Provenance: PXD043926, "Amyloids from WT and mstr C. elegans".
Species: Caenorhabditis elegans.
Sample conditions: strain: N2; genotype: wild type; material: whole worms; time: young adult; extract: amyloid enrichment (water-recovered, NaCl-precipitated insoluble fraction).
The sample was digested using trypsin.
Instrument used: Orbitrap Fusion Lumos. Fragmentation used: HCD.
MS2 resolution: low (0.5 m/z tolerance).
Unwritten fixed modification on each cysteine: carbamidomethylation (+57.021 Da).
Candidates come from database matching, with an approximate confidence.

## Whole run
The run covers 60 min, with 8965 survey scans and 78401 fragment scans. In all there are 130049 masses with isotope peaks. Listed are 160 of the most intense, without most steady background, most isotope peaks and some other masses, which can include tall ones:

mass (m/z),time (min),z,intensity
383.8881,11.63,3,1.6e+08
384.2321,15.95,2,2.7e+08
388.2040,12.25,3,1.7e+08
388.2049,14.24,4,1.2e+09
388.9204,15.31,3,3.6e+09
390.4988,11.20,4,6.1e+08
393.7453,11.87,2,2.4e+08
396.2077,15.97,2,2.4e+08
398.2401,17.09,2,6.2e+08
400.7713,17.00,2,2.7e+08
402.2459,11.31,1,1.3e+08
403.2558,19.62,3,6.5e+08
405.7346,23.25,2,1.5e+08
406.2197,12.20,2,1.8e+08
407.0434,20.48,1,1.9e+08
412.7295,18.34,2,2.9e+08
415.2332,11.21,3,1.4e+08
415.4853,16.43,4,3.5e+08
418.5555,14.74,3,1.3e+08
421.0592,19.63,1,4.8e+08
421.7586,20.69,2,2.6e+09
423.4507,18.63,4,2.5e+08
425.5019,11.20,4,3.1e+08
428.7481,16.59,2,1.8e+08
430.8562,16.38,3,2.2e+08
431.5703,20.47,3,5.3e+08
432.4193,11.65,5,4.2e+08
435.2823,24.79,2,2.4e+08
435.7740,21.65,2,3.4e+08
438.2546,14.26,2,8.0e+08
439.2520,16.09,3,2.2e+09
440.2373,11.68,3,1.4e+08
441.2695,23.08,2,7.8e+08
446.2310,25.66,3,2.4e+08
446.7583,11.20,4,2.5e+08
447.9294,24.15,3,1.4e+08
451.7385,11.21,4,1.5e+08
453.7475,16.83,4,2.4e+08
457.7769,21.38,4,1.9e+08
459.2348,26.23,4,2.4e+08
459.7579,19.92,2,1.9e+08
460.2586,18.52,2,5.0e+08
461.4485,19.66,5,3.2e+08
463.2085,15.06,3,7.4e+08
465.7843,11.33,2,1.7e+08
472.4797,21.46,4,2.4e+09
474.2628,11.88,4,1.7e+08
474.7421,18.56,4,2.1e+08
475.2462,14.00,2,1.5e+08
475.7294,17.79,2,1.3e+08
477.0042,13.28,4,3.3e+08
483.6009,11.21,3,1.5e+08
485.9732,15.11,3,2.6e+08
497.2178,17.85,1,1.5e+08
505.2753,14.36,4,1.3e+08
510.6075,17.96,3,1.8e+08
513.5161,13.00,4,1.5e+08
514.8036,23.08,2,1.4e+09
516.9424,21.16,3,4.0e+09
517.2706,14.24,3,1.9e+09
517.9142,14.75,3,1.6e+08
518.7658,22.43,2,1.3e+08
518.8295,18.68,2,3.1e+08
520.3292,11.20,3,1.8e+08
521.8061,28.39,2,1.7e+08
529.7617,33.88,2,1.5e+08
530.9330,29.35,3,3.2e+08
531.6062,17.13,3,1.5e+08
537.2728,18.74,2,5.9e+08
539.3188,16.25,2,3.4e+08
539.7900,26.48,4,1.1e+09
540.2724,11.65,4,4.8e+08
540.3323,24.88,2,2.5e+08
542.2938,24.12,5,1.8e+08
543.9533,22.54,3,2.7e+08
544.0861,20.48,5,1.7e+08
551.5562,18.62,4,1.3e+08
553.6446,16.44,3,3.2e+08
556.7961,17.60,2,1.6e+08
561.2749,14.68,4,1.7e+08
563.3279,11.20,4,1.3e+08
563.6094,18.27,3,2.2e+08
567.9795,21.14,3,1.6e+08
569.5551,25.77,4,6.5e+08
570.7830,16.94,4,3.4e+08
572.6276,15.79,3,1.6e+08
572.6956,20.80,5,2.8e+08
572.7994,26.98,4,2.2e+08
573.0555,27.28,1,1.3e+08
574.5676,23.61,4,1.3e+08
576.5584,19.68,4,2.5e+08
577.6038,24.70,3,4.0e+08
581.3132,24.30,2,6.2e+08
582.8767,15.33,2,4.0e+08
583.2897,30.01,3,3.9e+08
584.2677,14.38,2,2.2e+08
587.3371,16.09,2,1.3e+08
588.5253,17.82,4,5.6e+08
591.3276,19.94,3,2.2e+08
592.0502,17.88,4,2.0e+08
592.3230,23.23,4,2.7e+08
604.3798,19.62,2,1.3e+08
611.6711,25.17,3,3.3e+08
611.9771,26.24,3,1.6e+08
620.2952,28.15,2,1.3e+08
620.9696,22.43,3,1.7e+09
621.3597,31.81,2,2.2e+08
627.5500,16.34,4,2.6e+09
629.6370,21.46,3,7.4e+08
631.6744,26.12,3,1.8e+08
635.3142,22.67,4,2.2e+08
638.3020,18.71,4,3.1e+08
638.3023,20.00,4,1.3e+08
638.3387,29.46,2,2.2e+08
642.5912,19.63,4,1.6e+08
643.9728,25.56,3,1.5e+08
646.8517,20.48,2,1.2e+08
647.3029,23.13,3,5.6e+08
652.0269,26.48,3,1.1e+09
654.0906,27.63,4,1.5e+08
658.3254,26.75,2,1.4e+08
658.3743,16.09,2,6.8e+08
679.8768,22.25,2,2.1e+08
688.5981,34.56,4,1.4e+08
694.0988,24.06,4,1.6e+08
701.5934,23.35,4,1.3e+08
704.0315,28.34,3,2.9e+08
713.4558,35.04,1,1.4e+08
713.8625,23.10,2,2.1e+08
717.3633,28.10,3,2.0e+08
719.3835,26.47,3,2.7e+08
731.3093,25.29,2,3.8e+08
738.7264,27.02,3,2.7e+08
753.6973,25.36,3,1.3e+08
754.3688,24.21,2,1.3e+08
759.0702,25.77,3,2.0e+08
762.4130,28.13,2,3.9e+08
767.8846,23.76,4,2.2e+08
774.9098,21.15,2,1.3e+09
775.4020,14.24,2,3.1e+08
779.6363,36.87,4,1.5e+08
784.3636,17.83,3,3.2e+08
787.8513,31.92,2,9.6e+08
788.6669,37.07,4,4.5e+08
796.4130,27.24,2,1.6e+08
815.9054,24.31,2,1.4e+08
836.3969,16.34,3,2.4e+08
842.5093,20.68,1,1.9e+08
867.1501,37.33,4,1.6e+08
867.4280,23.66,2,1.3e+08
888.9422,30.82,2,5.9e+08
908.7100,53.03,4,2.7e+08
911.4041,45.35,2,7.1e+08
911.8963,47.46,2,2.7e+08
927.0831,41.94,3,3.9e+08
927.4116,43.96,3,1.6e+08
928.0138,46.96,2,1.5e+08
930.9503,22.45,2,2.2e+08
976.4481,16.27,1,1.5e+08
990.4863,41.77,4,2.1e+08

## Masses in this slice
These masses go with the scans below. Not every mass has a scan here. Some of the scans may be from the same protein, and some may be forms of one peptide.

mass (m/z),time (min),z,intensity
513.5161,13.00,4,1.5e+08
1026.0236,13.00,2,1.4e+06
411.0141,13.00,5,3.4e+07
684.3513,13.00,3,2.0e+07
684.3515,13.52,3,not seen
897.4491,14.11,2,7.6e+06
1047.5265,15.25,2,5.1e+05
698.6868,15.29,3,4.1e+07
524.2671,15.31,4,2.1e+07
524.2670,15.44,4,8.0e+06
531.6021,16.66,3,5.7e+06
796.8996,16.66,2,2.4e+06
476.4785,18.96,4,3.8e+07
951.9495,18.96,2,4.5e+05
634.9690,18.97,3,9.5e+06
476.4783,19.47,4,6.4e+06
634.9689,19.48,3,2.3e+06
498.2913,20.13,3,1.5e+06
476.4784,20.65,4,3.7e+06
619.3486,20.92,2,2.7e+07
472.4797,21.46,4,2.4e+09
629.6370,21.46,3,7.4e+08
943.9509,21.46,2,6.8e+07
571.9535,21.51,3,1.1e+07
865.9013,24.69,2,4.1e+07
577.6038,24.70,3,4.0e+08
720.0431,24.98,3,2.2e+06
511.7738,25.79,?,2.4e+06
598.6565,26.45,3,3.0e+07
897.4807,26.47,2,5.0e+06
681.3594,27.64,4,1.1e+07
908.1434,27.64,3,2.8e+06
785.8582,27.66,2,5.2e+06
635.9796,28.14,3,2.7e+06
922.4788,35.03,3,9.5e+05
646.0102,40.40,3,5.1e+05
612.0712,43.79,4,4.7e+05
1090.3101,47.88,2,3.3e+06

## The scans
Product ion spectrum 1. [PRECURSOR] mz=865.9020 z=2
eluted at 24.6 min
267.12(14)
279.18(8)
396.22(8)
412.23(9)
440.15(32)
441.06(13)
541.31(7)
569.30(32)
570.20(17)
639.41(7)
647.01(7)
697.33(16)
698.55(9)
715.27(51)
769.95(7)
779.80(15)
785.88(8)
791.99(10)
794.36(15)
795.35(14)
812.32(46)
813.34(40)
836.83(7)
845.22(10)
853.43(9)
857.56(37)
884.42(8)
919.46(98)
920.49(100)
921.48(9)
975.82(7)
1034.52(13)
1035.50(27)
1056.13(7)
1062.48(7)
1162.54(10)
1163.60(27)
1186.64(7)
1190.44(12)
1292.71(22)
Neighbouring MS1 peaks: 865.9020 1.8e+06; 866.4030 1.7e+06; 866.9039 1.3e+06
Proposed peptide: (ac)-MEHEKDPGWQYLR - 0.99
From: Myosin-4 (unc-54, P02566)
Explained peaks: b3 = 440.15, b3 isotope = 441.06, a4 = 541.31, b4 = 569.30, b5 = 697.33, y11²⁺ = 715.27, b6-H2O = 794.36, b6 = 812.32, y7 = 919.46, y8 = 1034.52, y9 = 1162.54

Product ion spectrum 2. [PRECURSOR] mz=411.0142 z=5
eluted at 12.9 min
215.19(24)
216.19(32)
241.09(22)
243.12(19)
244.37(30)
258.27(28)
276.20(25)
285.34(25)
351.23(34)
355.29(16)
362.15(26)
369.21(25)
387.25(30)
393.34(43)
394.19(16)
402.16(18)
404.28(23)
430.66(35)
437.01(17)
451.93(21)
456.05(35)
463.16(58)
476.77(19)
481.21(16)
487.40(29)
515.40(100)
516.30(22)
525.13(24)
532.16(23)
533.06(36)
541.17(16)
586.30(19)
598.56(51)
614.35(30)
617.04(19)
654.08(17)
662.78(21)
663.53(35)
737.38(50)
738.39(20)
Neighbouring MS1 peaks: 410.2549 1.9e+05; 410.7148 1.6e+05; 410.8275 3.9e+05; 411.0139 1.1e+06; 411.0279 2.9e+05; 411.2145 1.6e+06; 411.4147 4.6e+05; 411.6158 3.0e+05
Proposed peptide: TREQVLEDQSKPYDSKK - 0.99
From: Myosin-4 (unc-54, P02566)
Explained peaks: b2-NH3 = 241.09, b2 or b4²⁺ = 258.27, y3 = 362.15, b3-H2O or y6²⁺ = 369.21, b3 = 387.25, y8²⁺ = 476.77, b4 = 515.40, b4 isotope = 516.30, y9²⁺ or b9-H2O²⁺ = 541.17, y10²⁺ = 598.56, b5 = 614.35, y11²⁺ = 662.78, y6 = 737.38, y6 isotope = 738.39

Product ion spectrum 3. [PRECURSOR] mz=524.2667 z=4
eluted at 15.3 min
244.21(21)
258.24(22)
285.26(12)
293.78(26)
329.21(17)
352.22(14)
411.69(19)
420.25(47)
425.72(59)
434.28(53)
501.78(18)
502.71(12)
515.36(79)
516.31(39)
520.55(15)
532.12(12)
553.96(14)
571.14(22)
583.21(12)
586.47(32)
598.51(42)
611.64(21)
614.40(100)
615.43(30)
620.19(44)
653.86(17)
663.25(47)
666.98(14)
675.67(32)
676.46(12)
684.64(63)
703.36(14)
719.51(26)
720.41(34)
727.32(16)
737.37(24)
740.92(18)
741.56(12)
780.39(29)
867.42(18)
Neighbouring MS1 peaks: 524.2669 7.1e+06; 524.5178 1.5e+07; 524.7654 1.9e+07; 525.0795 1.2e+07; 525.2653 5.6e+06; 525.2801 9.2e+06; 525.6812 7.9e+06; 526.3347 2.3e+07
Proposed peptide: TREQVLEDQSKPYDSK(carb)K - 0.15; or TREQVLEDQSK(carb)PYDSKK - 0.15
The site of the modification is ambiguous.
From: Myosin-4 (unc-54, P02566), if the peptide is right
Explained peaks, taking the likeliest candidate: b2 = 258.24, b4 = 515.36, b5 = 614.40, b5 isotope = 615.43, y10²⁺ = 620.19, y11²⁺ = 684.64, b6 = 727.32, y12²⁺ = 740.92, y6 = 780.39

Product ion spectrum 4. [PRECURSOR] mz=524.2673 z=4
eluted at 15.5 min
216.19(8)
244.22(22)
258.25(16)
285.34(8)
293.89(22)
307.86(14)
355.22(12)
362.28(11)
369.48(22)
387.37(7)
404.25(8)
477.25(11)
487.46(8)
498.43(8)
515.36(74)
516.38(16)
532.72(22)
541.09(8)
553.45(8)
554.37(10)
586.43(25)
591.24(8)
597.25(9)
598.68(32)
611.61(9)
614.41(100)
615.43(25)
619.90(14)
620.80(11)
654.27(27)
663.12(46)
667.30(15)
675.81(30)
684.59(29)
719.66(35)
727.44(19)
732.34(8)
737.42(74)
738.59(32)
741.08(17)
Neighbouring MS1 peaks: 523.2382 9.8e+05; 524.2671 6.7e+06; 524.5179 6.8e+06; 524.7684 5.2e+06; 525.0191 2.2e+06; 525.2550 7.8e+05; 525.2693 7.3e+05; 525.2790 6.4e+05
Compared with scan 2, the neutral mass is about 43.01 Da heavier. Shared peaks include scan 2's b3, b4, b5, y3 and y6. Moved by the same mass, divided by the ion's charge: that scan's y10²⁺ to 619.90, y11²⁺ to 684.59.
Proposed peptide: TREQVLEDQSK(carb)PYDSKK - 0.75
From: Myosin-4 (unc-54, P02566), if the peptide is right
Explained peaks: b5²⁺ = 307.86, y3 = 362.28, b3 = 387.37, y4 or b8-H2O²⁺ = 477.25, b4 = 515.36, b4 isotope = 516.38, y9-H2O²⁺ = 553.45, a5 = 586.43, b5 = 614.41, b5 isotope = 615.43, y10²⁺ = 619.90, y11²⁺ = 684.59, b6 = 727.44, y6 = 737.42, y6 isotope = 738.59, y12²⁺ = 741.08

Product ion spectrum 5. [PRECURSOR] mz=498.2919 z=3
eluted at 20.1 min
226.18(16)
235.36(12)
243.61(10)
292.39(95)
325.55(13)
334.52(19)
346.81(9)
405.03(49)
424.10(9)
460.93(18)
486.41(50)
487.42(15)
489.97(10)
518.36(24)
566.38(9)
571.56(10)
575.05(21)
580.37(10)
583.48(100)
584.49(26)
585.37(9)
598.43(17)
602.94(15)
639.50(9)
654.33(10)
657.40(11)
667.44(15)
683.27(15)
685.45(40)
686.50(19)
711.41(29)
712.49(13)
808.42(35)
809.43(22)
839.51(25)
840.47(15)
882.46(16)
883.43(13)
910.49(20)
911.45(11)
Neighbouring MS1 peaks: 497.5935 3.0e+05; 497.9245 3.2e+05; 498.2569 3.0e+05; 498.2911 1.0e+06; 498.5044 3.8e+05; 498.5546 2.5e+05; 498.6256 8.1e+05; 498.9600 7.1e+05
Proposed peptide: VRIQTSPGAPPTLR - 0.99
From: Phosphate carrier protein, mitochondrial (F01G4.6, P40614)
Explained peaks: y5²⁺ = 292.39, y8²⁺ = 405.03, y4 = 486.41, y4 isotope = 487.42, y5-NH3 = 566.38, b5-H2O = 580.37, y5 = 583.48, y5 isotope = 584.49, b5 = 598.43, y6 = 654.33, a6 = 657.40, b6-H2O = 667.44, b6 = 685.45, b6 isotope = 686.50, y7 = 711.41, y7 isotope = 712.49, y8 = 808.42, y8 isotope = 809.43, b8 = 839.51, b8 isotope = 840.47, b9 = 910.49, b9 isotope = 911.45

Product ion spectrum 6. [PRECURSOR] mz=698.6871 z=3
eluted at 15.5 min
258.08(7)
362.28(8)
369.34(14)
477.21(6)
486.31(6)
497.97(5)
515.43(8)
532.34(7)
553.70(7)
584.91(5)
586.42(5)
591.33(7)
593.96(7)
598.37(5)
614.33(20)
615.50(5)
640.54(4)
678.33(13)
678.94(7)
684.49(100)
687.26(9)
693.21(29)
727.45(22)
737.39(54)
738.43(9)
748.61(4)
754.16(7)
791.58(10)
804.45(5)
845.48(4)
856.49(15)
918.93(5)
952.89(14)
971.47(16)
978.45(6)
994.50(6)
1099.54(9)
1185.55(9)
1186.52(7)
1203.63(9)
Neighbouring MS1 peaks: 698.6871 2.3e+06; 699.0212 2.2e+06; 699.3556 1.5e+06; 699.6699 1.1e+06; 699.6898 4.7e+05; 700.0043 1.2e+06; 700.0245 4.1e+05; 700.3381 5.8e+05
Relative to scan 2, the neutral mass is about 43.00 Da heavier. Shared peaks include scan 2's b5, y3 and y6. Moved by the same mass, divided by the ion's charge: that scan's y11²⁺ to 684.49.
Proposed peptide: TREQVLEDQSK(carb)PYDSKK - 0.90
From: Myosin-4 (unc-54, P02566)
Explained peaks: y3 = 362.28, b8²⁺ = 486.31, b10-H2O²⁺ = 584.91, a5 = 586.42, b10²⁺ = 593.96, b5 = 614.33, b5 isotope = 615.50, y11²⁺ = 684.49, b6 = 727.45, y6 = 737.39, y6 isotope = 738.43, y14-H2O²⁺ = 845.48, b7 = 856.49, y15²⁺ = 918.93, b8 = 971.47, y8-NH3 = 978.45, b9 = 1099.54

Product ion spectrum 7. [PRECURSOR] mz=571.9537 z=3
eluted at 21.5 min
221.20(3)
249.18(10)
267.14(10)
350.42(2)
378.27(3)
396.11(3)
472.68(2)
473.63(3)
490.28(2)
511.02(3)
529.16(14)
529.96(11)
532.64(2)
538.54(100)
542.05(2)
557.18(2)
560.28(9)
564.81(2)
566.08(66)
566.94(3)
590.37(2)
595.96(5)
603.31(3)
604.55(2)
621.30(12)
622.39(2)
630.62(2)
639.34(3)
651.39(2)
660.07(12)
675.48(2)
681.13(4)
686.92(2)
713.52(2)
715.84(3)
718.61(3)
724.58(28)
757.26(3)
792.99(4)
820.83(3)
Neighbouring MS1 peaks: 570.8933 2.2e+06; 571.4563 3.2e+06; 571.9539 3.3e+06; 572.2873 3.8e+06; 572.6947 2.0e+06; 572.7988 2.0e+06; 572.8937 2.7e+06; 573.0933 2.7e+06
Proposed peptide: EHEKDPGWQYLRR - 0.99
From: Myosin-4 (unc-54, P02566)
Explained peaks: b2-H2O = 249.18, b2 = 267.14, b3 = 396.11, y12³⁺ = 529.16, y8²⁺ = 538.54, p-H2O³⁺ = 566.08, y4-NH3 = 590.37, y9²⁺ = 595.96, b5-H2O = 621.30, b5-H2O isotope = 622.39, b5 = 639.34, y10²⁺ = 660.07, y11²⁺ = 724.58, y12²⁺ = 792.99

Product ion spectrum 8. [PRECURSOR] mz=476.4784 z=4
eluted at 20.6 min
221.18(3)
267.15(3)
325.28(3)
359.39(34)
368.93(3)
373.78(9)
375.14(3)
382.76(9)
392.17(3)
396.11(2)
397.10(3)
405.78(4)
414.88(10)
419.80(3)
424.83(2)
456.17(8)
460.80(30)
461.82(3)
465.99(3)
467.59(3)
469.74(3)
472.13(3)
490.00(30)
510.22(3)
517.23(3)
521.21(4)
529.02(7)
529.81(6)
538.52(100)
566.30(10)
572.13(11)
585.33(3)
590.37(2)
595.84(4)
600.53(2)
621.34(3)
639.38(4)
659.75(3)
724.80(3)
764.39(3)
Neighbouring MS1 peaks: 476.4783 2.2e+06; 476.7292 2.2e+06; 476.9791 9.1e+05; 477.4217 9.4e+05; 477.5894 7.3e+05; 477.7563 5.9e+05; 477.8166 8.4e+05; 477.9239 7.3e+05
Compared with scan 7, this peptide measures about 189.05 Da heavier. Shared peaks include that scan's y8²⁺ and y9²⁺. Shifted by that mass: scan 7's b2 to 456.17 (b3 here).
Proposed peptide: (ac)-M(ox)EHEKDPGWQYLRR - 0.98
From: Myosin-4 (unc-54, P02566)
Explained peaks: y8³⁺ = 359.39, b6²⁺ = 414.88, b3 = 456.17, y7²⁺ = 490.00, y8²⁺ = 538.52, y13-H2O³⁺ or y13-NH3³⁺ = 566.30, y13³⁺ = 572.13, y4-NH3 = 590.37, y9²⁺ = 595.84

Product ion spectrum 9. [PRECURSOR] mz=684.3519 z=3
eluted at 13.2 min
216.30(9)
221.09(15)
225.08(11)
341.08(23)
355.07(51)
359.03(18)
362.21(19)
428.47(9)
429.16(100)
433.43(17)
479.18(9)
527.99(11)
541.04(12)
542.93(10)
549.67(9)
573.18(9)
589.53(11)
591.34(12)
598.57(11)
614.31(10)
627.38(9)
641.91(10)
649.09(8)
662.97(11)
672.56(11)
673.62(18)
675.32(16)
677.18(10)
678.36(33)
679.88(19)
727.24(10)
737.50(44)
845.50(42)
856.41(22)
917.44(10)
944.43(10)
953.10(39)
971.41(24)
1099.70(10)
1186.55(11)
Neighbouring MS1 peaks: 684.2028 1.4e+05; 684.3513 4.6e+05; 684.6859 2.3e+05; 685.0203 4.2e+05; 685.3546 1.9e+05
Same neutral mass as scan 2, in a different charge state and at about the same time. The peaks in common include scan 2's b5, y3, y6 and y11²⁺.
Proposed peptide: TREQVLEDQSKPYDSKK - 0.99
From: Myosin-4 (unc-54, P02566)
Explained peaks: y3 = 362.21, b7²⁺ = 429.16, y9²⁺ = 541.04, y10²⁺ or y15³⁺ = 598.57, b5 = 614.31, y11²⁺ = 662.97, p-H2O³⁺ = 678.36, b6 = 727.24, y6 = 737.50, b14²⁺ = 845.50, b7 = 856.41, b16-NH3²⁺ or b16-H2O²⁺ = 944.43, b16²⁺ = 953.10, b8 = 971.41, b10 = 1186.55

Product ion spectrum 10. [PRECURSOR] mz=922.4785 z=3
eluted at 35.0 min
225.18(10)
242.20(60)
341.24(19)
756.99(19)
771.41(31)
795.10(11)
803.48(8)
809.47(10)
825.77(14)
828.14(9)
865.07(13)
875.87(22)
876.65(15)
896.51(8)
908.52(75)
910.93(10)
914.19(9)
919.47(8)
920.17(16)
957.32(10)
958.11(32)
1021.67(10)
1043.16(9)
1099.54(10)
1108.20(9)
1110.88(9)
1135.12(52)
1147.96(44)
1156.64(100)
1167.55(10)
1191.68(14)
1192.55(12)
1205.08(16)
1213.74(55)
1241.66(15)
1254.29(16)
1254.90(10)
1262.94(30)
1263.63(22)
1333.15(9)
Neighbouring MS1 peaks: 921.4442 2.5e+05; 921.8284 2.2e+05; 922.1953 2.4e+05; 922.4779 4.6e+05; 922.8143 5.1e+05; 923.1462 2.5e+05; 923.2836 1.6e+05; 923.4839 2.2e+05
Proposed peptide: IQVNPEK(carb)YTGIATGFRTTIAEEGAR - 0.30
From: Phosphate carrier protein, mitochondrial (F01G4.6, P40614), if the peptide is right
Explained peaks: b2-NH3 = 225.18, b2 = 242.20, b3 = 341.24, y21³⁺ = 771.41, y22³⁺ = 809.47, y16²⁺ = 825.77, y17²⁺ = 875.87, y18²⁺ = 957.32, y19²⁺ = 1043.16, b9-NH3 = 1099.54, b21²⁺ = 1167.55, y23²⁺ = 1262.94

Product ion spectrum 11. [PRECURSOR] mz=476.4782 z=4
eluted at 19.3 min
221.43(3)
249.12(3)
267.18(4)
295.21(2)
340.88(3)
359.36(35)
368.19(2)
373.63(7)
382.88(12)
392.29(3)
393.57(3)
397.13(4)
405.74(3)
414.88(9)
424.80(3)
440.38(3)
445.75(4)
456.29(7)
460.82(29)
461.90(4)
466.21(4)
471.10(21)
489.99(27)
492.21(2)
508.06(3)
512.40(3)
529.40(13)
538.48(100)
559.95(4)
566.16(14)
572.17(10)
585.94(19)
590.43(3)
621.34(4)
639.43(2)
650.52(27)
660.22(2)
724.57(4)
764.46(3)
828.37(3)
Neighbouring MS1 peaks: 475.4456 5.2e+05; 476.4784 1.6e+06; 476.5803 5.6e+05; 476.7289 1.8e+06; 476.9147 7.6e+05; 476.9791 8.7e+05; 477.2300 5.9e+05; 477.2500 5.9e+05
Same precursor as scan 8. Shared peaks include that scan's b3, b6²⁺, y7²⁺, y8²⁺, y8³⁺ and y13³⁺.
Proposed peptide: (ac)-M(ox)EHEKDPGWQYLRR - 0.98
From: Myosin-4 (unc-54, P02566)
Explained peaks: y8³⁺ = 359.36, b6²⁺ = 414.88, b3 = 456.29, y7²⁺ = 489.99, y8-H2O²⁺ or y12³⁺ = 529.40, y8²⁺ = 538.48, y13-H2O³⁺ = 566.16, y13³⁺ = 572.17, y11²⁺ = 724.57, b6 = 828.37

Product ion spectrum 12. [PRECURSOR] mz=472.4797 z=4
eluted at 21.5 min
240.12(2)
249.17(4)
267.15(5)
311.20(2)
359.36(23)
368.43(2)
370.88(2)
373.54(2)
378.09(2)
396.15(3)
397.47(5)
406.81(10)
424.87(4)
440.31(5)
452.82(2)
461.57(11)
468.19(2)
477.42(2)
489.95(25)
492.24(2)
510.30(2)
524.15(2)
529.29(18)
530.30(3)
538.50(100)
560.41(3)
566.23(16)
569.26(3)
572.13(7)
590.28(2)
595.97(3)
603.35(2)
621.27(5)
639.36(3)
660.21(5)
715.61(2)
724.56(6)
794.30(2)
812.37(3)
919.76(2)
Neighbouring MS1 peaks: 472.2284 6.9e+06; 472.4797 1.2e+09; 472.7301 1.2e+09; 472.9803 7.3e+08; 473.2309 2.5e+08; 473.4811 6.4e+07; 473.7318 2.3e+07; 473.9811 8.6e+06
Relative to scan 11, the neutral mass is about 15.99 Da lighter. Recurring here: that scan's y7²⁺, y8²⁺, y8³⁺ and y11²⁺. Shifted by that mass, divided by the ion's charge: that scan's b6 to 812.37, b6²⁺ to 406.81.
Proposed peptide: (ac)-MEHEKDPGWQYLRR - 0.99
From: Myosin-4 (unc-54, P02566)
Explained peaks: y8³⁺ = 359.36, y5²⁺ = 368.43, b6²⁺ = 406.81, y6²⁺ = 461.57, y7²⁺ = 489.95, y12³⁺ or y8-H2O²⁺ = 529.29, y8²⁺ = 538.50, b4 = 569.26, y9²⁺ = 595.97, y10²⁺ = 660.21, y11²⁺ = 724.56, b6-H2O = 794.30, b6 = 812.37

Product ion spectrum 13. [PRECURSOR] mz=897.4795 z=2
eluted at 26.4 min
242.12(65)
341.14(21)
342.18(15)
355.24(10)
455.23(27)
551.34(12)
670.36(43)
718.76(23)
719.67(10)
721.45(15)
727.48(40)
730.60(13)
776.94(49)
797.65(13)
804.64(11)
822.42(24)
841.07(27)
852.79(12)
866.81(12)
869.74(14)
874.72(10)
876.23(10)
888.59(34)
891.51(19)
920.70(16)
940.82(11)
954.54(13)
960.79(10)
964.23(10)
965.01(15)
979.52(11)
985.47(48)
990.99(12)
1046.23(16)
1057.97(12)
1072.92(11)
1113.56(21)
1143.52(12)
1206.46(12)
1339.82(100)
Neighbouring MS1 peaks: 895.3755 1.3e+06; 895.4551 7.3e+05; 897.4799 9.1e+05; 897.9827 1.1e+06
Proposed peptide: IQVNPEKYTGIATGFR - 0.99
From: Phosphate carrier protein, mitochondrial (F01G4.6, P40614)
Explained peaks: b2 = 242.12, b3 = 341.14, b4 = 455.23, y5 = 551.34, y12²⁺ = 670.36, y7 = 721.45, y13²⁺ = 727.48, y14²⁺ = 776.94, y8 = 822.42, y15²⁺ = 841.07, p-H2O²⁺ = 888.59, b8-H2O = 954.54, y9 = 985.47, y10 = 1113.56, y12 = 1339.82

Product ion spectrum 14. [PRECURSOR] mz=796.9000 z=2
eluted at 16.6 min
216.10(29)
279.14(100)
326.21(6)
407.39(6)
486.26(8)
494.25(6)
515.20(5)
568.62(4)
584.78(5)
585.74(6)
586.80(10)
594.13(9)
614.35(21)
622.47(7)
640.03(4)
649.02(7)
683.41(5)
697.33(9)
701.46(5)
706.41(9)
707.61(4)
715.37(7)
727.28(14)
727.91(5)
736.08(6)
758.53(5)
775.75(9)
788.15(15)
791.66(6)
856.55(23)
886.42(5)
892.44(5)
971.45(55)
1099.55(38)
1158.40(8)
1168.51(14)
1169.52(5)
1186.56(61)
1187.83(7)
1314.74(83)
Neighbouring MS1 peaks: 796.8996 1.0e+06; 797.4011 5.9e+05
Against scan 9, this peptide measures about 458.25 Da lighter. Recurring here: scan 9's b5, b6, b7, b8 and b10. Shifted by that mass: that scan's y6 to 279.14 (y2 here).
Proposed peptide: TREQVLEDQSKPY - 0.99
From: Myosin-4 (unc-54, P02566)
Explained peaks: y2 = 279.14, y3 = 407.39, b8²⁺ = 486.26, y4 = 494.25, b4 = 515.20, b10²⁺ = 594.13, b5 = 614.35, y5 = 622.47, b12-H2O²⁺ = 697.33, b12²⁺ = 706.41, b6 = 727.28, p-H2O²⁺ = 788.15, b7 = 856.55, b8 = 971.45, b9 = 1099.55, b10-H2O = 1168.51, b10 = 1186.56, b11 = 1314.74

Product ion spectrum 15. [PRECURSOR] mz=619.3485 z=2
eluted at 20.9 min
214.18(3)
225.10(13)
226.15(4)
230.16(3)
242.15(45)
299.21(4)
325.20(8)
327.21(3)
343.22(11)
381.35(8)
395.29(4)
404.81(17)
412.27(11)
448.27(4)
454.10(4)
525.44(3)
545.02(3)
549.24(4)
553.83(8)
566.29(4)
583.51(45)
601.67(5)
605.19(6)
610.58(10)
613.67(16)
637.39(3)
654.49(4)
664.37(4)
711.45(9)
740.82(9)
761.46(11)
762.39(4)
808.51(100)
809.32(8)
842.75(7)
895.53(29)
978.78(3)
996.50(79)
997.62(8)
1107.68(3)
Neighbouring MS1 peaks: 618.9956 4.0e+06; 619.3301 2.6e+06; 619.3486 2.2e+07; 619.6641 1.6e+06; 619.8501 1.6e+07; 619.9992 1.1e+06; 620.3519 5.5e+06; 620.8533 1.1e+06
Against scan 5, the neutral mass is about 255.17 Da lighter. Recurring here: scan 5's y5, y6, y7, y8 and y8²⁺. Shifted by that mass: that scan's b5 to 343.22 (b3 here).
Proposed peptide: IQTSPGAPPTLR - 0.99
From: Phosphate carrier protein, mitochondrial (F01G4.6, P40614)
Explained peaks: a2 = 214.18, b2-NH3 = 225.10, b2 = 242.15, b3-H2O = 325.20, b3 = 343.22, y8²⁺ = 404.81, b4-H2O = 412.27, y9²⁺ = 448.27, y11-H2O²⁺ = 553.83, y5 = 583.51, p-H2O²⁺ = 610.58, y6 = 654.49, y7 = 711.45, y8 = 808.51, y8 isotope = 809.32, y9 = 895.53, y10 = 996.50, y10 isotope = 997.62, y11-NH3 = 1107.68

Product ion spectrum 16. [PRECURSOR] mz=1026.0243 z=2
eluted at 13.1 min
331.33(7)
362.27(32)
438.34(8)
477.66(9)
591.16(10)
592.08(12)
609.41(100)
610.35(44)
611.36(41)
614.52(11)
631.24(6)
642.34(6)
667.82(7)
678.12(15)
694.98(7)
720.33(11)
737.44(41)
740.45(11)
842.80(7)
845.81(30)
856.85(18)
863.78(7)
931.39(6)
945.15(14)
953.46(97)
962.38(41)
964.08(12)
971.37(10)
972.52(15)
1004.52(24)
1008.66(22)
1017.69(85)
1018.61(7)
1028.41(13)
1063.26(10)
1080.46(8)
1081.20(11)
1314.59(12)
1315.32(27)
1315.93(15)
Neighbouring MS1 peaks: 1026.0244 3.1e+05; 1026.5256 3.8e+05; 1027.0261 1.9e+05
The same neutral mass as scan 9, at another charge and at about the same time. Recurring here: that scan's b5, b8, y3 and y6.
Proposed peptide: TREQVLEDQSKPYDSKK - 0.90
From: Myosin-4 (unc-54, P02566)
Explained peaks: y3 = 362.27, b5 = 614.52, y6-NH3 = 720.33, y6 = 737.44, b8-H2O or b16²⁺ = 953.46, b8 = 971.37, y9 = 1080.46, b11 = 1314.59

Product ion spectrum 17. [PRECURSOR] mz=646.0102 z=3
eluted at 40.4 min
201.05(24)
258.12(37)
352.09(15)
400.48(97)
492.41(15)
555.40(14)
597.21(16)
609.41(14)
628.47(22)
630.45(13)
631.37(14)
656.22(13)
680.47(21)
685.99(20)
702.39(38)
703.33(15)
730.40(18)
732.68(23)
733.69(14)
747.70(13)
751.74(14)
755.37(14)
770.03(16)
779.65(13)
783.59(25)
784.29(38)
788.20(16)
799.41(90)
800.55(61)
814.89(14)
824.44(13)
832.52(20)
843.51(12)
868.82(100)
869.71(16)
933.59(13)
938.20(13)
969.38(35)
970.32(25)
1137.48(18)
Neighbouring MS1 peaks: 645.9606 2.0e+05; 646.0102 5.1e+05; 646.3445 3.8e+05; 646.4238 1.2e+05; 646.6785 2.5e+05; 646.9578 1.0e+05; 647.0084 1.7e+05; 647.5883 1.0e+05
Proposed peptide: AEGLTGFYKGLPPLWMR - 0.99
From: Phosphate carrier protein, mitochondrial (F01G4.6, P40614)
Explained peaks: b2 = 201.05, b3 = 258.12, y6²⁺ = 400.48, y5 = 702.39, y5 isotope = 703.33, y12²⁺ = 732.68, y13²⁺ = 783.59, y6 = 799.41, y6 isotope = 800.55, y15²⁺ = 868.82, y8 = 969.38, y8 isotope = 970.32, b11 = 1137.48

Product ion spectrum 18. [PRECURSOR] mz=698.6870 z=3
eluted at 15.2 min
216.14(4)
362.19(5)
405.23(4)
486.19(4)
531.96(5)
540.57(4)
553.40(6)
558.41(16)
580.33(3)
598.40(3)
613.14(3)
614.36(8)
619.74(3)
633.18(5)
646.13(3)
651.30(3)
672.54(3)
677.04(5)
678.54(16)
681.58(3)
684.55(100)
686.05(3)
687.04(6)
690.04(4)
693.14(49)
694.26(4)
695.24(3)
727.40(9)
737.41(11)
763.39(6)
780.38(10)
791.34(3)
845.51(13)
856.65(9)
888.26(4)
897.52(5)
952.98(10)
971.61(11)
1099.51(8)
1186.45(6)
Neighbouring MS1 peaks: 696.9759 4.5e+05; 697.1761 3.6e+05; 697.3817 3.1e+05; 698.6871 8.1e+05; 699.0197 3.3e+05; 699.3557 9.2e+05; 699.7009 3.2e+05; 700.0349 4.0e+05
Same precursor as scan 6 and at about the same time. A modification may sit on another residue here, which would move the fragments between the two sites. Recurring here: that scan's b5, b6, b8, b8²⁺, b9 and y11²⁺.
Proposed peptide: TREQVLEDQSKPYDSK(carb)K - 0.75; or TREQVLEDQSKPYDSKK(carb) - 0.05
The site of the modification is ambiguous.
From: Myosin-4 (unc-54, P02566)
Explained peaks, taking the likeliest candidate: y3 = 405.23, b8²⁺ = 486.19, y9-H2O²⁺ = 553.40, b5 = 614.36, y10²⁺ = 619.74, y11²⁺ = 684.55, b6 = 727.40, y6-NH3 = 763.39, y6 = 780.38, b14²⁺ = 845.51, b8 = 971.61, b9 = 1099.51, b10 = 1186.45

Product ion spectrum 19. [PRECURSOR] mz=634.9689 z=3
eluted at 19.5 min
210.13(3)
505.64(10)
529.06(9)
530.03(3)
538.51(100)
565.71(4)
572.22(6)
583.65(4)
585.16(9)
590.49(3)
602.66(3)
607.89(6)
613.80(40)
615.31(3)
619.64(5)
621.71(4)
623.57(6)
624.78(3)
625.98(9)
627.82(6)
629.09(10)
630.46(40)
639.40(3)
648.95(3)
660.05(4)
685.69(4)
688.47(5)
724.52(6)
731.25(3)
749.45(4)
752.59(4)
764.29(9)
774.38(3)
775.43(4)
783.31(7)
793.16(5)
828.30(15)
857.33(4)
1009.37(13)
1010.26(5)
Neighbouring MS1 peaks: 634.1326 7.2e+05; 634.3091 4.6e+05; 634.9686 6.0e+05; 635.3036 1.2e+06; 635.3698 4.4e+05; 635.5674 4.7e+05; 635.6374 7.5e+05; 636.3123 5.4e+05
Same neutral mass as scan 11, at another charge and at about the same time. Recurring here: scan 11's b6, y8²⁺ and y11²⁺.
Proposed peptide: (ac)-M(ox)EHEKDPGWQYLRR - 0.90
From: Myosin-4 (unc-54, P02566)
Explained peaks: y12³⁺ = 529.06, y8²⁺ = 538.51, b4 = 585.16, p-H2O³⁺ = 629.09, b10²⁺ = 648.95, y10²⁺ = 660.05, y11²⁺ = 724.52, y12²⁺ = 793.16, b6 = 828.30, y13²⁺ = 857.33

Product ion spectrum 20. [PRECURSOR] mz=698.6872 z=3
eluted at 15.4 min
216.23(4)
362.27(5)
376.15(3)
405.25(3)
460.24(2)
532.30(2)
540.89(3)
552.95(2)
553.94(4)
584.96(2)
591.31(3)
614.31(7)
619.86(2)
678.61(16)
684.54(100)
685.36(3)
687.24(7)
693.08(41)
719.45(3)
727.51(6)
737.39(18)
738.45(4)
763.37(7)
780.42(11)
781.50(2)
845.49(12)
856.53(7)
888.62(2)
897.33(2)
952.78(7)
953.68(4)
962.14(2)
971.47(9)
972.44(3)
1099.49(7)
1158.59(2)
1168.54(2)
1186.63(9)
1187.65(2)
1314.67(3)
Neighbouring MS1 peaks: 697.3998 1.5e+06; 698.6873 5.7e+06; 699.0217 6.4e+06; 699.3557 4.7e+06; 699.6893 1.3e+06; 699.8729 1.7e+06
Same precursor as scan 6 and at about the same time. A modification may sit on another residue here, which would move the fragments between the two sites. Shared peaks include scan 6's b5, b6, b7, b8, b9 and y11²⁺.
Proposed peptide: TREQVLEDQSKPYDSK(carb)K - 0.85
From: Myosin-4 (unc-54, P02566)
Explained peaks: y3 = 405.25, b5 = 614.31, y10²⁺ = 619.86, y11²⁺ = 684.54, p-H2O³⁺ = 693.08, b6 = 727.51, y6-NH3 = 763.37, y6 = 780.42, b14²⁺ or y14-H2O²⁺ = 845.49, b7 = 856.53, b8 = 971.47, b8 isotope = 972.44, b9 = 1099.49, b10-H2O = 1168.54, b10 = 1186.63, b10 isotope = 1187.65, b11 = 1314.67

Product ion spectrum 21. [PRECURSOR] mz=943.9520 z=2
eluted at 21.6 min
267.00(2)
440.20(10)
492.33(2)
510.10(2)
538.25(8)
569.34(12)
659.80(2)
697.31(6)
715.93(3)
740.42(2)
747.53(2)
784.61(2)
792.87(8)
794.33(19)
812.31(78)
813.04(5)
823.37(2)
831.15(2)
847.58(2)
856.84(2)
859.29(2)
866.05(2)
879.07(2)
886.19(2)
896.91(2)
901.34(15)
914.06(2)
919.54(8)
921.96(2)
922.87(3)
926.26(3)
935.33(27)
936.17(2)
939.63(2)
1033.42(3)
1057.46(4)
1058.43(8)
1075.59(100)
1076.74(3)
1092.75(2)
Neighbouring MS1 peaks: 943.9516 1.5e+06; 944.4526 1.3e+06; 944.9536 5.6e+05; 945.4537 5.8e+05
The same neutral mass as scan 12, at another charge and at about the same time. Shared peaks include that scan's b4, b6, y8²⁺ and y10²⁺.
Proposed peptide: (ac)-MEHEKDPGWQYLRR - 0.99
From: Myosin-4 (unc-54, P02566)
Explained peaks: b3 = 440.20, y8²⁺ = 538.25, b4 = 569.34, y10²⁺ = 659.80, b5 = 697.31, y12²⁺ = 792.87, b6-H2O = 794.33, b6 = 812.31, y8 = 1075.59, y8 isotope = 1076.74

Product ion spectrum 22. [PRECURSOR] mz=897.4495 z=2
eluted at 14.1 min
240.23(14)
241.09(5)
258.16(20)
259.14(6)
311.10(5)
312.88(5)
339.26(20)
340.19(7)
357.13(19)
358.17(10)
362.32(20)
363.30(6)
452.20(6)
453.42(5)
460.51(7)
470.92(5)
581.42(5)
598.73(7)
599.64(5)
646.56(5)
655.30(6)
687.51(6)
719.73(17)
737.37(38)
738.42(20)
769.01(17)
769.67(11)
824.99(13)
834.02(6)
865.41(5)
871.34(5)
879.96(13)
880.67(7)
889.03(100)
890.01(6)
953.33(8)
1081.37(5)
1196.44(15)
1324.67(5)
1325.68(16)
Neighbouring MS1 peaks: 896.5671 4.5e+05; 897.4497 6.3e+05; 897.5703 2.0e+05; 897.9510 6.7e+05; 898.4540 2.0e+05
Compared with scan 9, this peptide measures about 257.15 Da lighter. The peaks in common include scan 9's y3 and y6. Shifted by that mass: that scan's b5 to 357.13 (b3 here).
Proposed peptide: EQVLEDQSKPYDSKK - 0.99
From: Myosin-4 (unc-54, P02566)
Explained peaks: b2-H2O = 240.23, b2 = 258.16, b3-H2O = 339.26, b3 = 357.13, y3 = 362.32, y3 isotope = 363.30, b4-H2O = 452.20, b5-H2O = 581.42, y12²⁺ = 719.73, y6 = 737.37, y6 isotope = 738.42, y13²⁺ = 769.01, y7 = 865.41, y11 = 1324.67

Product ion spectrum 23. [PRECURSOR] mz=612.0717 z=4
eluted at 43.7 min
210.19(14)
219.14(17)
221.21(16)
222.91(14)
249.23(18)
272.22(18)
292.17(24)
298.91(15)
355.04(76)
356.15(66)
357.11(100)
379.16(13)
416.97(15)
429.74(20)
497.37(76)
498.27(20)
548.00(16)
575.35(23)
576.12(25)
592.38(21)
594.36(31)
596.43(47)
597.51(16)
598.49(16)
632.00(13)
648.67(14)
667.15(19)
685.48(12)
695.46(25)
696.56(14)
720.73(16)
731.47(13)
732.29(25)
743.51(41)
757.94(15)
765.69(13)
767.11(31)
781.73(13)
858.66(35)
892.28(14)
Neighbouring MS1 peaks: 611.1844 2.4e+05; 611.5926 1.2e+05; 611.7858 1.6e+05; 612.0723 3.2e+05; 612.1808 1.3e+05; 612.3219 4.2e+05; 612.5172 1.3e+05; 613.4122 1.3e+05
Proposed peptide: FACFEKTVEALYQYVVPKPR - 0.99
From: Phosphate carrier protein, mitochondrial (F01G4.6, P40614)
Explained peaks: b2 = 219.14, y4²⁺ = 249.23, y2 = 272.22, y5²⁺ = 298.91, b3 = 379.16, y4 = 497.37, y9²⁺ = 575.35, b10²⁺ = 592.38, y5 = 596.43, y5 isotope = 597.51, y10²⁺ = 632.00, y6 = 695.46, y6 isotope = 696.56, y12²⁺ = 732.29, y18³⁺ = 743.51, y19³⁺ = 767.11, y13²⁺ = 781.73, y7 = 858.66

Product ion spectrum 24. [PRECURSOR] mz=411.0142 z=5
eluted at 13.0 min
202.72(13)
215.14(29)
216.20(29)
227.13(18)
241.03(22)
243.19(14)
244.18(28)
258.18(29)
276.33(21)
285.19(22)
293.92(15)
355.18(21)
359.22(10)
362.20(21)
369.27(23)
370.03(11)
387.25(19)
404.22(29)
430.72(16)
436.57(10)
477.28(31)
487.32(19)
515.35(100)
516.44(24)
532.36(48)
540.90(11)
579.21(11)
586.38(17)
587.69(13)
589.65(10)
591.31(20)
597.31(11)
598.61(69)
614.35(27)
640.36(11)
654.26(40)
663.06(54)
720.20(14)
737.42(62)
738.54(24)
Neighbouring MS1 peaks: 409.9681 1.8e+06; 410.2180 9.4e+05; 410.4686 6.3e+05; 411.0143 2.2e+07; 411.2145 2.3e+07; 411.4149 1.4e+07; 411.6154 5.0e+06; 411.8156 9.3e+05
Same precursor as scan 2 and at about the same time. Shared peaks include that scan's b3, b4, b5, y3, y6 and y11²⁺.
Proposed peptide: TREQVLEDQSKPYDSKK - 0.99
From: Myosin-4 (unc-54, P02566)
Explained peaks: a3 = 359.22, y3 = 362.20, y6²⁺ or b3-H2O = 369.27, b3 = 387.25, y4 = 477.28, a4 = 487.32, b4 = 515.35, b4 isotope = 516.44, y9²⁺ = 540.90, a5 = 586.38, b5-NH3 = 597.31, y10²⁺ or y15³⁺ = 598.61, b5 = 614.35, y5 = 640.36, y11²⁺ = 663.06, y6 = 737.42, y6 isotope = 738.54

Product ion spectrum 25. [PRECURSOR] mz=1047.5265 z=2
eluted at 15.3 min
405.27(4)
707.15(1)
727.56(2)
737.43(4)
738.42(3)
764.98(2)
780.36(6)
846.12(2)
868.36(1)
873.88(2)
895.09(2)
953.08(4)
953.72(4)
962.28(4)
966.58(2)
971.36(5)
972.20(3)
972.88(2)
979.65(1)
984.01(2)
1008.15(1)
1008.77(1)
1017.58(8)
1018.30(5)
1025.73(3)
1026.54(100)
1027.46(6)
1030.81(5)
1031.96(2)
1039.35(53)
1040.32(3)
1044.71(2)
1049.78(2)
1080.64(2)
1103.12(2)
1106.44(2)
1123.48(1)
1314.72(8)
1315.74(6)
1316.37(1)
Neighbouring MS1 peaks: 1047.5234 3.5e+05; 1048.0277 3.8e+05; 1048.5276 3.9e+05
Proposed peptide: TREQVLEDQSKPYDSKK(carb) - 0.35; or TREQVLEDQSKPYDSK(carb)K - 0.05
The site of the modification is ambiguous.
From: Myosin-4 (unc-54, P02566), if the peptide is right
Explained peaks, taking the likeliest candidate: y3 = 405.27, y6 = 780.36, b16²⁺ = 953.08, b8 = 971.36, b8 isotope = 972.20, p-NH3²⁺ = 1039.35, b11 = 1314.72, b11 isotope = 1315.74

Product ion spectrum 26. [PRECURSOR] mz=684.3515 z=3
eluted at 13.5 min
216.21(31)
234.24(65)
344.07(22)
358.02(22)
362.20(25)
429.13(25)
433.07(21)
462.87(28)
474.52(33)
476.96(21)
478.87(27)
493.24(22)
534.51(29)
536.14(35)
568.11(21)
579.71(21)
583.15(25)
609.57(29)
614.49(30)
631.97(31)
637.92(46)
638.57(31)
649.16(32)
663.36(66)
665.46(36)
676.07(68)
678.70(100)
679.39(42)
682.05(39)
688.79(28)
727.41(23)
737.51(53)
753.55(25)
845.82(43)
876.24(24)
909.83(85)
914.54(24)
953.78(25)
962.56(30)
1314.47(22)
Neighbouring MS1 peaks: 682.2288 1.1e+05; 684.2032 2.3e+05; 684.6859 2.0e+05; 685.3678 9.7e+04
The same precursor as scan 9 and at about the same time. Recurring here: that scan's b5, b6, b7²⁺, b14²⁺, y3 and y6.
Proposed peptide: TREQVLEDQSKPYDSKK - 0.90
From: Myosin-4 (unc-54, P02566)
Explained peaks: y3 = 362.20, b7²⁺ = 429.13, y8²⁺ = 476.96, b5 = 614.49, p-H2O³⁺ = 678.70, b6 = 727.41, y6 = 737.51, b14²⁺ = 845.82, b11 = 1314.47

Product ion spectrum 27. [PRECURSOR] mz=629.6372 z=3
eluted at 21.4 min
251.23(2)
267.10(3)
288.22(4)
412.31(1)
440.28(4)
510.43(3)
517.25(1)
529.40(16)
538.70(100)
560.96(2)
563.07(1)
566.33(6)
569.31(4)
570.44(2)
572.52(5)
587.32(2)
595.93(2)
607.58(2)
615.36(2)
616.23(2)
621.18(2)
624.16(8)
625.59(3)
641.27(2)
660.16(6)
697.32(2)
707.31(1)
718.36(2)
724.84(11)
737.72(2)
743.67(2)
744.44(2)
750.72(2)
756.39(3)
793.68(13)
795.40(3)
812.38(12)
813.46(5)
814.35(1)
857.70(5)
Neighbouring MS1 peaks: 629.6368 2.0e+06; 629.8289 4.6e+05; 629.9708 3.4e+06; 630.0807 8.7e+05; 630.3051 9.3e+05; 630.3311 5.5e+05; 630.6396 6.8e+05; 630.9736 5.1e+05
The same neutral mass as scan 12, at another charge and at about the same time. The peaks in common include scan 12's b4, b6, y8²⁺, y10²⁺ and y11²⁺.
Proposed peptide: (ac)-MEHEKDPGWQYLRR - 0.90
From: Myosin-4 (unc-54, P02566)
Explained peaks: b3 = 440.28, y12³⁺ or y8-H2O²⁺ = 529.40, y8²⁺ = 538.70, b4 = 569.31, y10²⁺ = 660.16, y11²⁺ = 724.84, b6-NH3 = 795.40, b6 = 812.38, b6 isotope = 813.46, y13²⁺ = 857.70

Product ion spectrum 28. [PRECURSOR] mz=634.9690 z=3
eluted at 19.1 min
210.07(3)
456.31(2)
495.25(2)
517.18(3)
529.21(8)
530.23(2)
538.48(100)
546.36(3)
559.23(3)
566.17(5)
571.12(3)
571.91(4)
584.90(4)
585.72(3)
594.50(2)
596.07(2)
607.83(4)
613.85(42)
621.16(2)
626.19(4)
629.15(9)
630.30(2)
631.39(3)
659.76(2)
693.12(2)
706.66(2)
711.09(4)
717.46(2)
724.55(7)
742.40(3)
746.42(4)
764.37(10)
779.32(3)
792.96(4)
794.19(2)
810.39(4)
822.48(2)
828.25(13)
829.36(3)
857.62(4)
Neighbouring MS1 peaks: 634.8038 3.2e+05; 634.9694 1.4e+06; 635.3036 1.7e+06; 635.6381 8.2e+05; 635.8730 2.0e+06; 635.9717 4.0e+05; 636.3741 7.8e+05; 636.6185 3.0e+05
Same precursor as scan 19 and at about the same time. The peaks in common include scan 19's b6, y8²⁺, y10²⁺, y11²⁺, y12²⁺ and y13²⁺.
Proposed peptide: (ac)-M(ox)EHEKDPGWQYLRR - 0.99
From: Myosin-4 (unc-54, P02566)
Explained peaks: y8²⁺ = 538.48, p-H2O³⁺ = 629.15, y10²⁺ = 659.76, y11²⁺ = 724.55, y12²⁺ = 792.96, b6 = 828.25, b6 isotope = 829.36, y13²⁺ = 857.62

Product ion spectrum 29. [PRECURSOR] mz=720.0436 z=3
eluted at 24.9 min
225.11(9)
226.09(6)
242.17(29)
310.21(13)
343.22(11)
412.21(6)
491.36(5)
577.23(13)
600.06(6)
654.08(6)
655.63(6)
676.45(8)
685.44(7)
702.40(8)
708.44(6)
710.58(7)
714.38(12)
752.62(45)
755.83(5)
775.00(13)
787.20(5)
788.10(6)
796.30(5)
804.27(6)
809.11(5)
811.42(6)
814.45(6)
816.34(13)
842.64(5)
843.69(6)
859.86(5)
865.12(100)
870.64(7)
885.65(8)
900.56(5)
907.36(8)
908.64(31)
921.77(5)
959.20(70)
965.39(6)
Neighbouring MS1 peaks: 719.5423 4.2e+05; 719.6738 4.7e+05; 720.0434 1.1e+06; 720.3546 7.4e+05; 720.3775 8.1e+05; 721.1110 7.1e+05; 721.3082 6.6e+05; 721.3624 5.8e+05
Relative to scan 15, this peptide measures about 920.43 Da heavier. Recurring here: that scan's b2 and b3. Moved by the same mass, divided by the ion's charge: that scan's y8²⁺ to 865.12 (y16²⁺ here), y9²⁺ to 908.64 (y17²⁺ here).
Proposed peptide: IQTSPGAPPTLRGCAPMIYK - 0.90
From: Phosphate carrier protein, mitochondrial (F01G4.6, P40614)
Explained peaks: b2-NH3 = 225.11, b2 = 242.17, y2 = 310.21, b3 = 343.22, b4-H2O = 412.21, y16³⁺ = 577.23, y19-H2O³⁺ = 676.45, p-H2O³⁺ = 714.38, y13²⁺ = 752.62, y14²⁺ = 788.10, y15²⁺ = 816.34, y16²⁺ = 865.12, y17²⁺ = 908.64, y18²⁺ = 959.20

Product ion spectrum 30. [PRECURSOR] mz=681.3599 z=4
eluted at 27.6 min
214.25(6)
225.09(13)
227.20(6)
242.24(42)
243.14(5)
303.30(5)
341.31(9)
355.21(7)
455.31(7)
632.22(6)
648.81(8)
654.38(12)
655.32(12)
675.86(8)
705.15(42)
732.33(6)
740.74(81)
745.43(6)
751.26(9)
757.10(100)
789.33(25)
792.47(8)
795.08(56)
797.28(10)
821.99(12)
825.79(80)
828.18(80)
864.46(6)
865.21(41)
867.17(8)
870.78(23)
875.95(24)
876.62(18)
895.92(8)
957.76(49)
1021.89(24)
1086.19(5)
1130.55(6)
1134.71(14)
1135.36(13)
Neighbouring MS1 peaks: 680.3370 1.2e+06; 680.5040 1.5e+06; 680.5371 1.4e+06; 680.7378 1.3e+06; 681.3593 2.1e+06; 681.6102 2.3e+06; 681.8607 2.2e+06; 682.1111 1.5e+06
Against scan 13, the neutral mass is about 928.47 Da heavier. Shared peaks include scan 13's b2, b3 and b4. Moved by the same mass, divided by the ion's charge: scan 13's y12²⁺ to 1134.71 (y21²⁺ here).
Proposed peptide: IQVNPEKYTGIATGFRTTIAEEGAR - 0.99
From: Phosphate carrier protein, mitochondrial (F01G4.6, P40614)
Explained peaks: a2 = 214.25, b2-NH3 = 225.09, b2 = 242.24, y3 = 303.30, b3 = 341.31, b4 = 455.31, y6 = 632.22, b12-H2O²⁺ = 648.81, y12²⁺ = 654.38, y13²⁺ = 705.15, y14²⁺ = 740.74, y7 = 745.43, y21³⁺ = 757.10, b7-NH3 = 792.47, y22³⁺ = 795.08, y15²⁺ = 797.28, y16²⁺ = 825.79, y23³⁺ = 828.18, y17-H2O²⁺ = 867.17, y24³⁺ = 870.78, y17²⁺ = 875.95, y18²⁺ = 957.76, y19²⁺ = 1021.89, y20²⁺ = 1086.19, b10 = 1130.55, y21²⁺ = 1134.71

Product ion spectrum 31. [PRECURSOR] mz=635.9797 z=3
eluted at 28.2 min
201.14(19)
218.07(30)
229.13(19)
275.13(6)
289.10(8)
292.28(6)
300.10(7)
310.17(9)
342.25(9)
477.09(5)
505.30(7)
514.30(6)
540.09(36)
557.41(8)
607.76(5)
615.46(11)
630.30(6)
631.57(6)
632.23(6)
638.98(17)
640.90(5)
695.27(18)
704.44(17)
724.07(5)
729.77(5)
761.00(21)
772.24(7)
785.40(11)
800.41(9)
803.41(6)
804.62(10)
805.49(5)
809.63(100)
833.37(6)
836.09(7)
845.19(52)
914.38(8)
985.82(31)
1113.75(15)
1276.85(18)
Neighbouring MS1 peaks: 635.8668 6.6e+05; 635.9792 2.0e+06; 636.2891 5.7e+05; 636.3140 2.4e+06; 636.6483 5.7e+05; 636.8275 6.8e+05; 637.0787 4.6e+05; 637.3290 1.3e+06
Proposed peptide: GCAPMIYKAEGLTGFYK - 0.99
From: Phosphate carrier protein, mitochondrial (F01G4.6, P40614)
Explained peaks: b2 = 218.07, y3²⁺ = 229.13, b3 = 289.10, y2-H2O = 292.28, y2 = 310.17, y4 = 514.30, y14³⁺ = 540.09, y10²⁺ = 557.41, y5 = 615.46, y11²⁺ = 638.98, y12²⁺ = 695.27, y13²⁺ = 761.00, y7 = 785.40, y14-H2O²⁺ = 800.41, y14²⁺ = 809.63, y15-H2O²⁺ = 836.09, y15²⁺ = 845.19, y8 = 914.38, y9 = 985.82, y10 = 1113.75, y11 = 1276.85

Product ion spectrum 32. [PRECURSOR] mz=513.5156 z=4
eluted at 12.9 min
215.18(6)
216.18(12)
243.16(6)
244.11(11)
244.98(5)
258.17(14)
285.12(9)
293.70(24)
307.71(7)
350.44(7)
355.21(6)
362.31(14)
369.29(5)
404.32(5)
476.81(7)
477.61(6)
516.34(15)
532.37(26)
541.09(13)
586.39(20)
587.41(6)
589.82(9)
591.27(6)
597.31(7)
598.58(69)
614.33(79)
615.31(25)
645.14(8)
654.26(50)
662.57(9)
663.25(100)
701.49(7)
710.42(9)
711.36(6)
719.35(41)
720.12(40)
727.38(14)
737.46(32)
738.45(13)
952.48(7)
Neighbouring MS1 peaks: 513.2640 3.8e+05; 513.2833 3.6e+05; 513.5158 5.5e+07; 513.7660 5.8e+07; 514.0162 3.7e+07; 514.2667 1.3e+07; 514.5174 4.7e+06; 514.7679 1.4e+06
Same neutral mass as scan 9, in a different charge state and at about the same time. Shared peaks include scan 9's b5, b6, y3, y6, y9²⁺ and y11²⁺.
Proposed peptide: TREQVLEDQSKPYDSKK - 0.99
From: Myosin-4 (unc-54, P02566)
Explained peaks: b5²⁺ = 307.71, y3 = 362.31, y8²⁺ = 476.81, y9²⁺ = 541.09, a5 = 586.39, b5-NH3 = 597.31, y10²⁺ = 598.58, b5 = 614.33, b5 isotope = 615.31, y11²⁺ = 663.25, b6-NH3 or y12-H2O²⁺ = 710.42, y12²⁺ = 719.35, b6 = 727.38, y6 = 737.46, y6 isotope = 738.45, y8 = 952.48

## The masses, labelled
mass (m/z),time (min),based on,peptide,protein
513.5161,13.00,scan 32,TREQVLEDQSKPYDSKK,unc-54
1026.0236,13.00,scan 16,TREQVLEDQSKPYDSKK,unc-54
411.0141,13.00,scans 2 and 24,TREQVLEDQSKPYDSKK,unc-54
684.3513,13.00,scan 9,TREQVLEDQSKPYDSKK,unc-54
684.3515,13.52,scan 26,TREQVLEDQSKPYDSKK,unc-54
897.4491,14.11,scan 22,EQVLEDQSKPYDSKK,unc-54
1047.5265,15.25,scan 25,TREQVLEDQSKPYDSKK(carb) (only a guess),"unc-54, if the peptide is right"
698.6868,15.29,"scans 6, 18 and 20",TREQVLEDQSK(carb)PYDSKK,unc-54
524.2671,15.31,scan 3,TREQVLEDQSKPYDSK(carb)K (only a guess),"unc-54, if the peptide is right"
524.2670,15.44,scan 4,TREQVLEDQSK(carb)PYDSKK (uncertain),"unc-54, if the peptide is right"
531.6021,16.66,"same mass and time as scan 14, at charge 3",TREQVLEDQSKPY,unc-54
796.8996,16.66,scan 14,TREQVLEDQSKPY,unc-54
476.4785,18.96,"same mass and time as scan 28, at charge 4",(ac)-M(ox)EHEKDPGWQYLRR,unc-54
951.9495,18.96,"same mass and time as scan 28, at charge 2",(ac)-M(ox)EHEKDPGWQYLRR,unc-54
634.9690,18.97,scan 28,(ac)-M(ox)EHEKDPGWQYLRR,unc-54
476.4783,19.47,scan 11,(ac)-M(ox)EHEKDPGWQYLRR,unc-54
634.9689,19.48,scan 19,(ac)-M(ox)EHEKDPGWQYLRR,unc-54
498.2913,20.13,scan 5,VRIQTSPGAPPTLR,F01G4.6
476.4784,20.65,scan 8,(ac)-M(ox)EHEKDPGWQYLRR,unc-54
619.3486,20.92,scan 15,IQTSPGAPPTLR,F01G4.6
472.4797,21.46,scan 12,(ac)-MEHEKDPGWQYLRR,unc-54
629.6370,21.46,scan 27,(ac)-MEHEKDPGWQYLRR,unc-54
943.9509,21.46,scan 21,(ac)-MEHEKDPGWQYLRR,unc-54
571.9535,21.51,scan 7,EHEKDPGWQYLRR,unc-54
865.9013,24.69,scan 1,(ac)-MEHEKDPGWQYLR,unc-54
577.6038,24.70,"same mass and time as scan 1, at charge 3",(ac)-MEHEKDPGWQYLR,unc-54
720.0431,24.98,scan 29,IQTSPGAPPTLRGCAPMIYK,F01G4.6
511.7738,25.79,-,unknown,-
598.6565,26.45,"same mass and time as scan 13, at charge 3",IQVNPEKYTGIATGFR,F01G4.6
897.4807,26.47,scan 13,IQVNPEKYTGIATGFR,F01G4.6
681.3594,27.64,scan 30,IQVNPEKYTGIATGFRTTIAEEGAR,F01G4.6
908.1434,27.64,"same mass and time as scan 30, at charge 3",IQVNPEKYTGIATGFRTTIAEEGAR,F01G4.6
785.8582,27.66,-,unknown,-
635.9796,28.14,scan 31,GCAPMIYKAEGLTGFYK,F01G4.6
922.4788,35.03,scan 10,IQVNPEK(carb)YTGIATGFRTTIAEEGAR (only a guess),"F01G4.6, if the peptide is right"
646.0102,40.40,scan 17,AEGLTGFYKGLPPLWMR,F01G4.6
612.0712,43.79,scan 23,FACFEKTVEALYQYVVPKPR,F01G4.6
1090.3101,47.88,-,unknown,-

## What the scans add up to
- Scans 1, 2, 6, 7, 8, 9, 11, 12, 14, 16, 18, 19, 20, 21, 22, 24, 26, 27, 28 and 32: 6 peptides of Myosin-4 (unc-54, P02566). These scans cover residues 1-31 of its 1963 residues. Scans 3, 4 and 25 may belong here too.
- Scans 5, 13, 15, 17, 23, 29, 30 and 31: 8 peptides of Phosphate carrier protein, mitochondrial (F01G4.6, P40614). These scans cover residues 71-95, 166-204 and 213-232 of its 340 residues. Scan 10 may belong here too.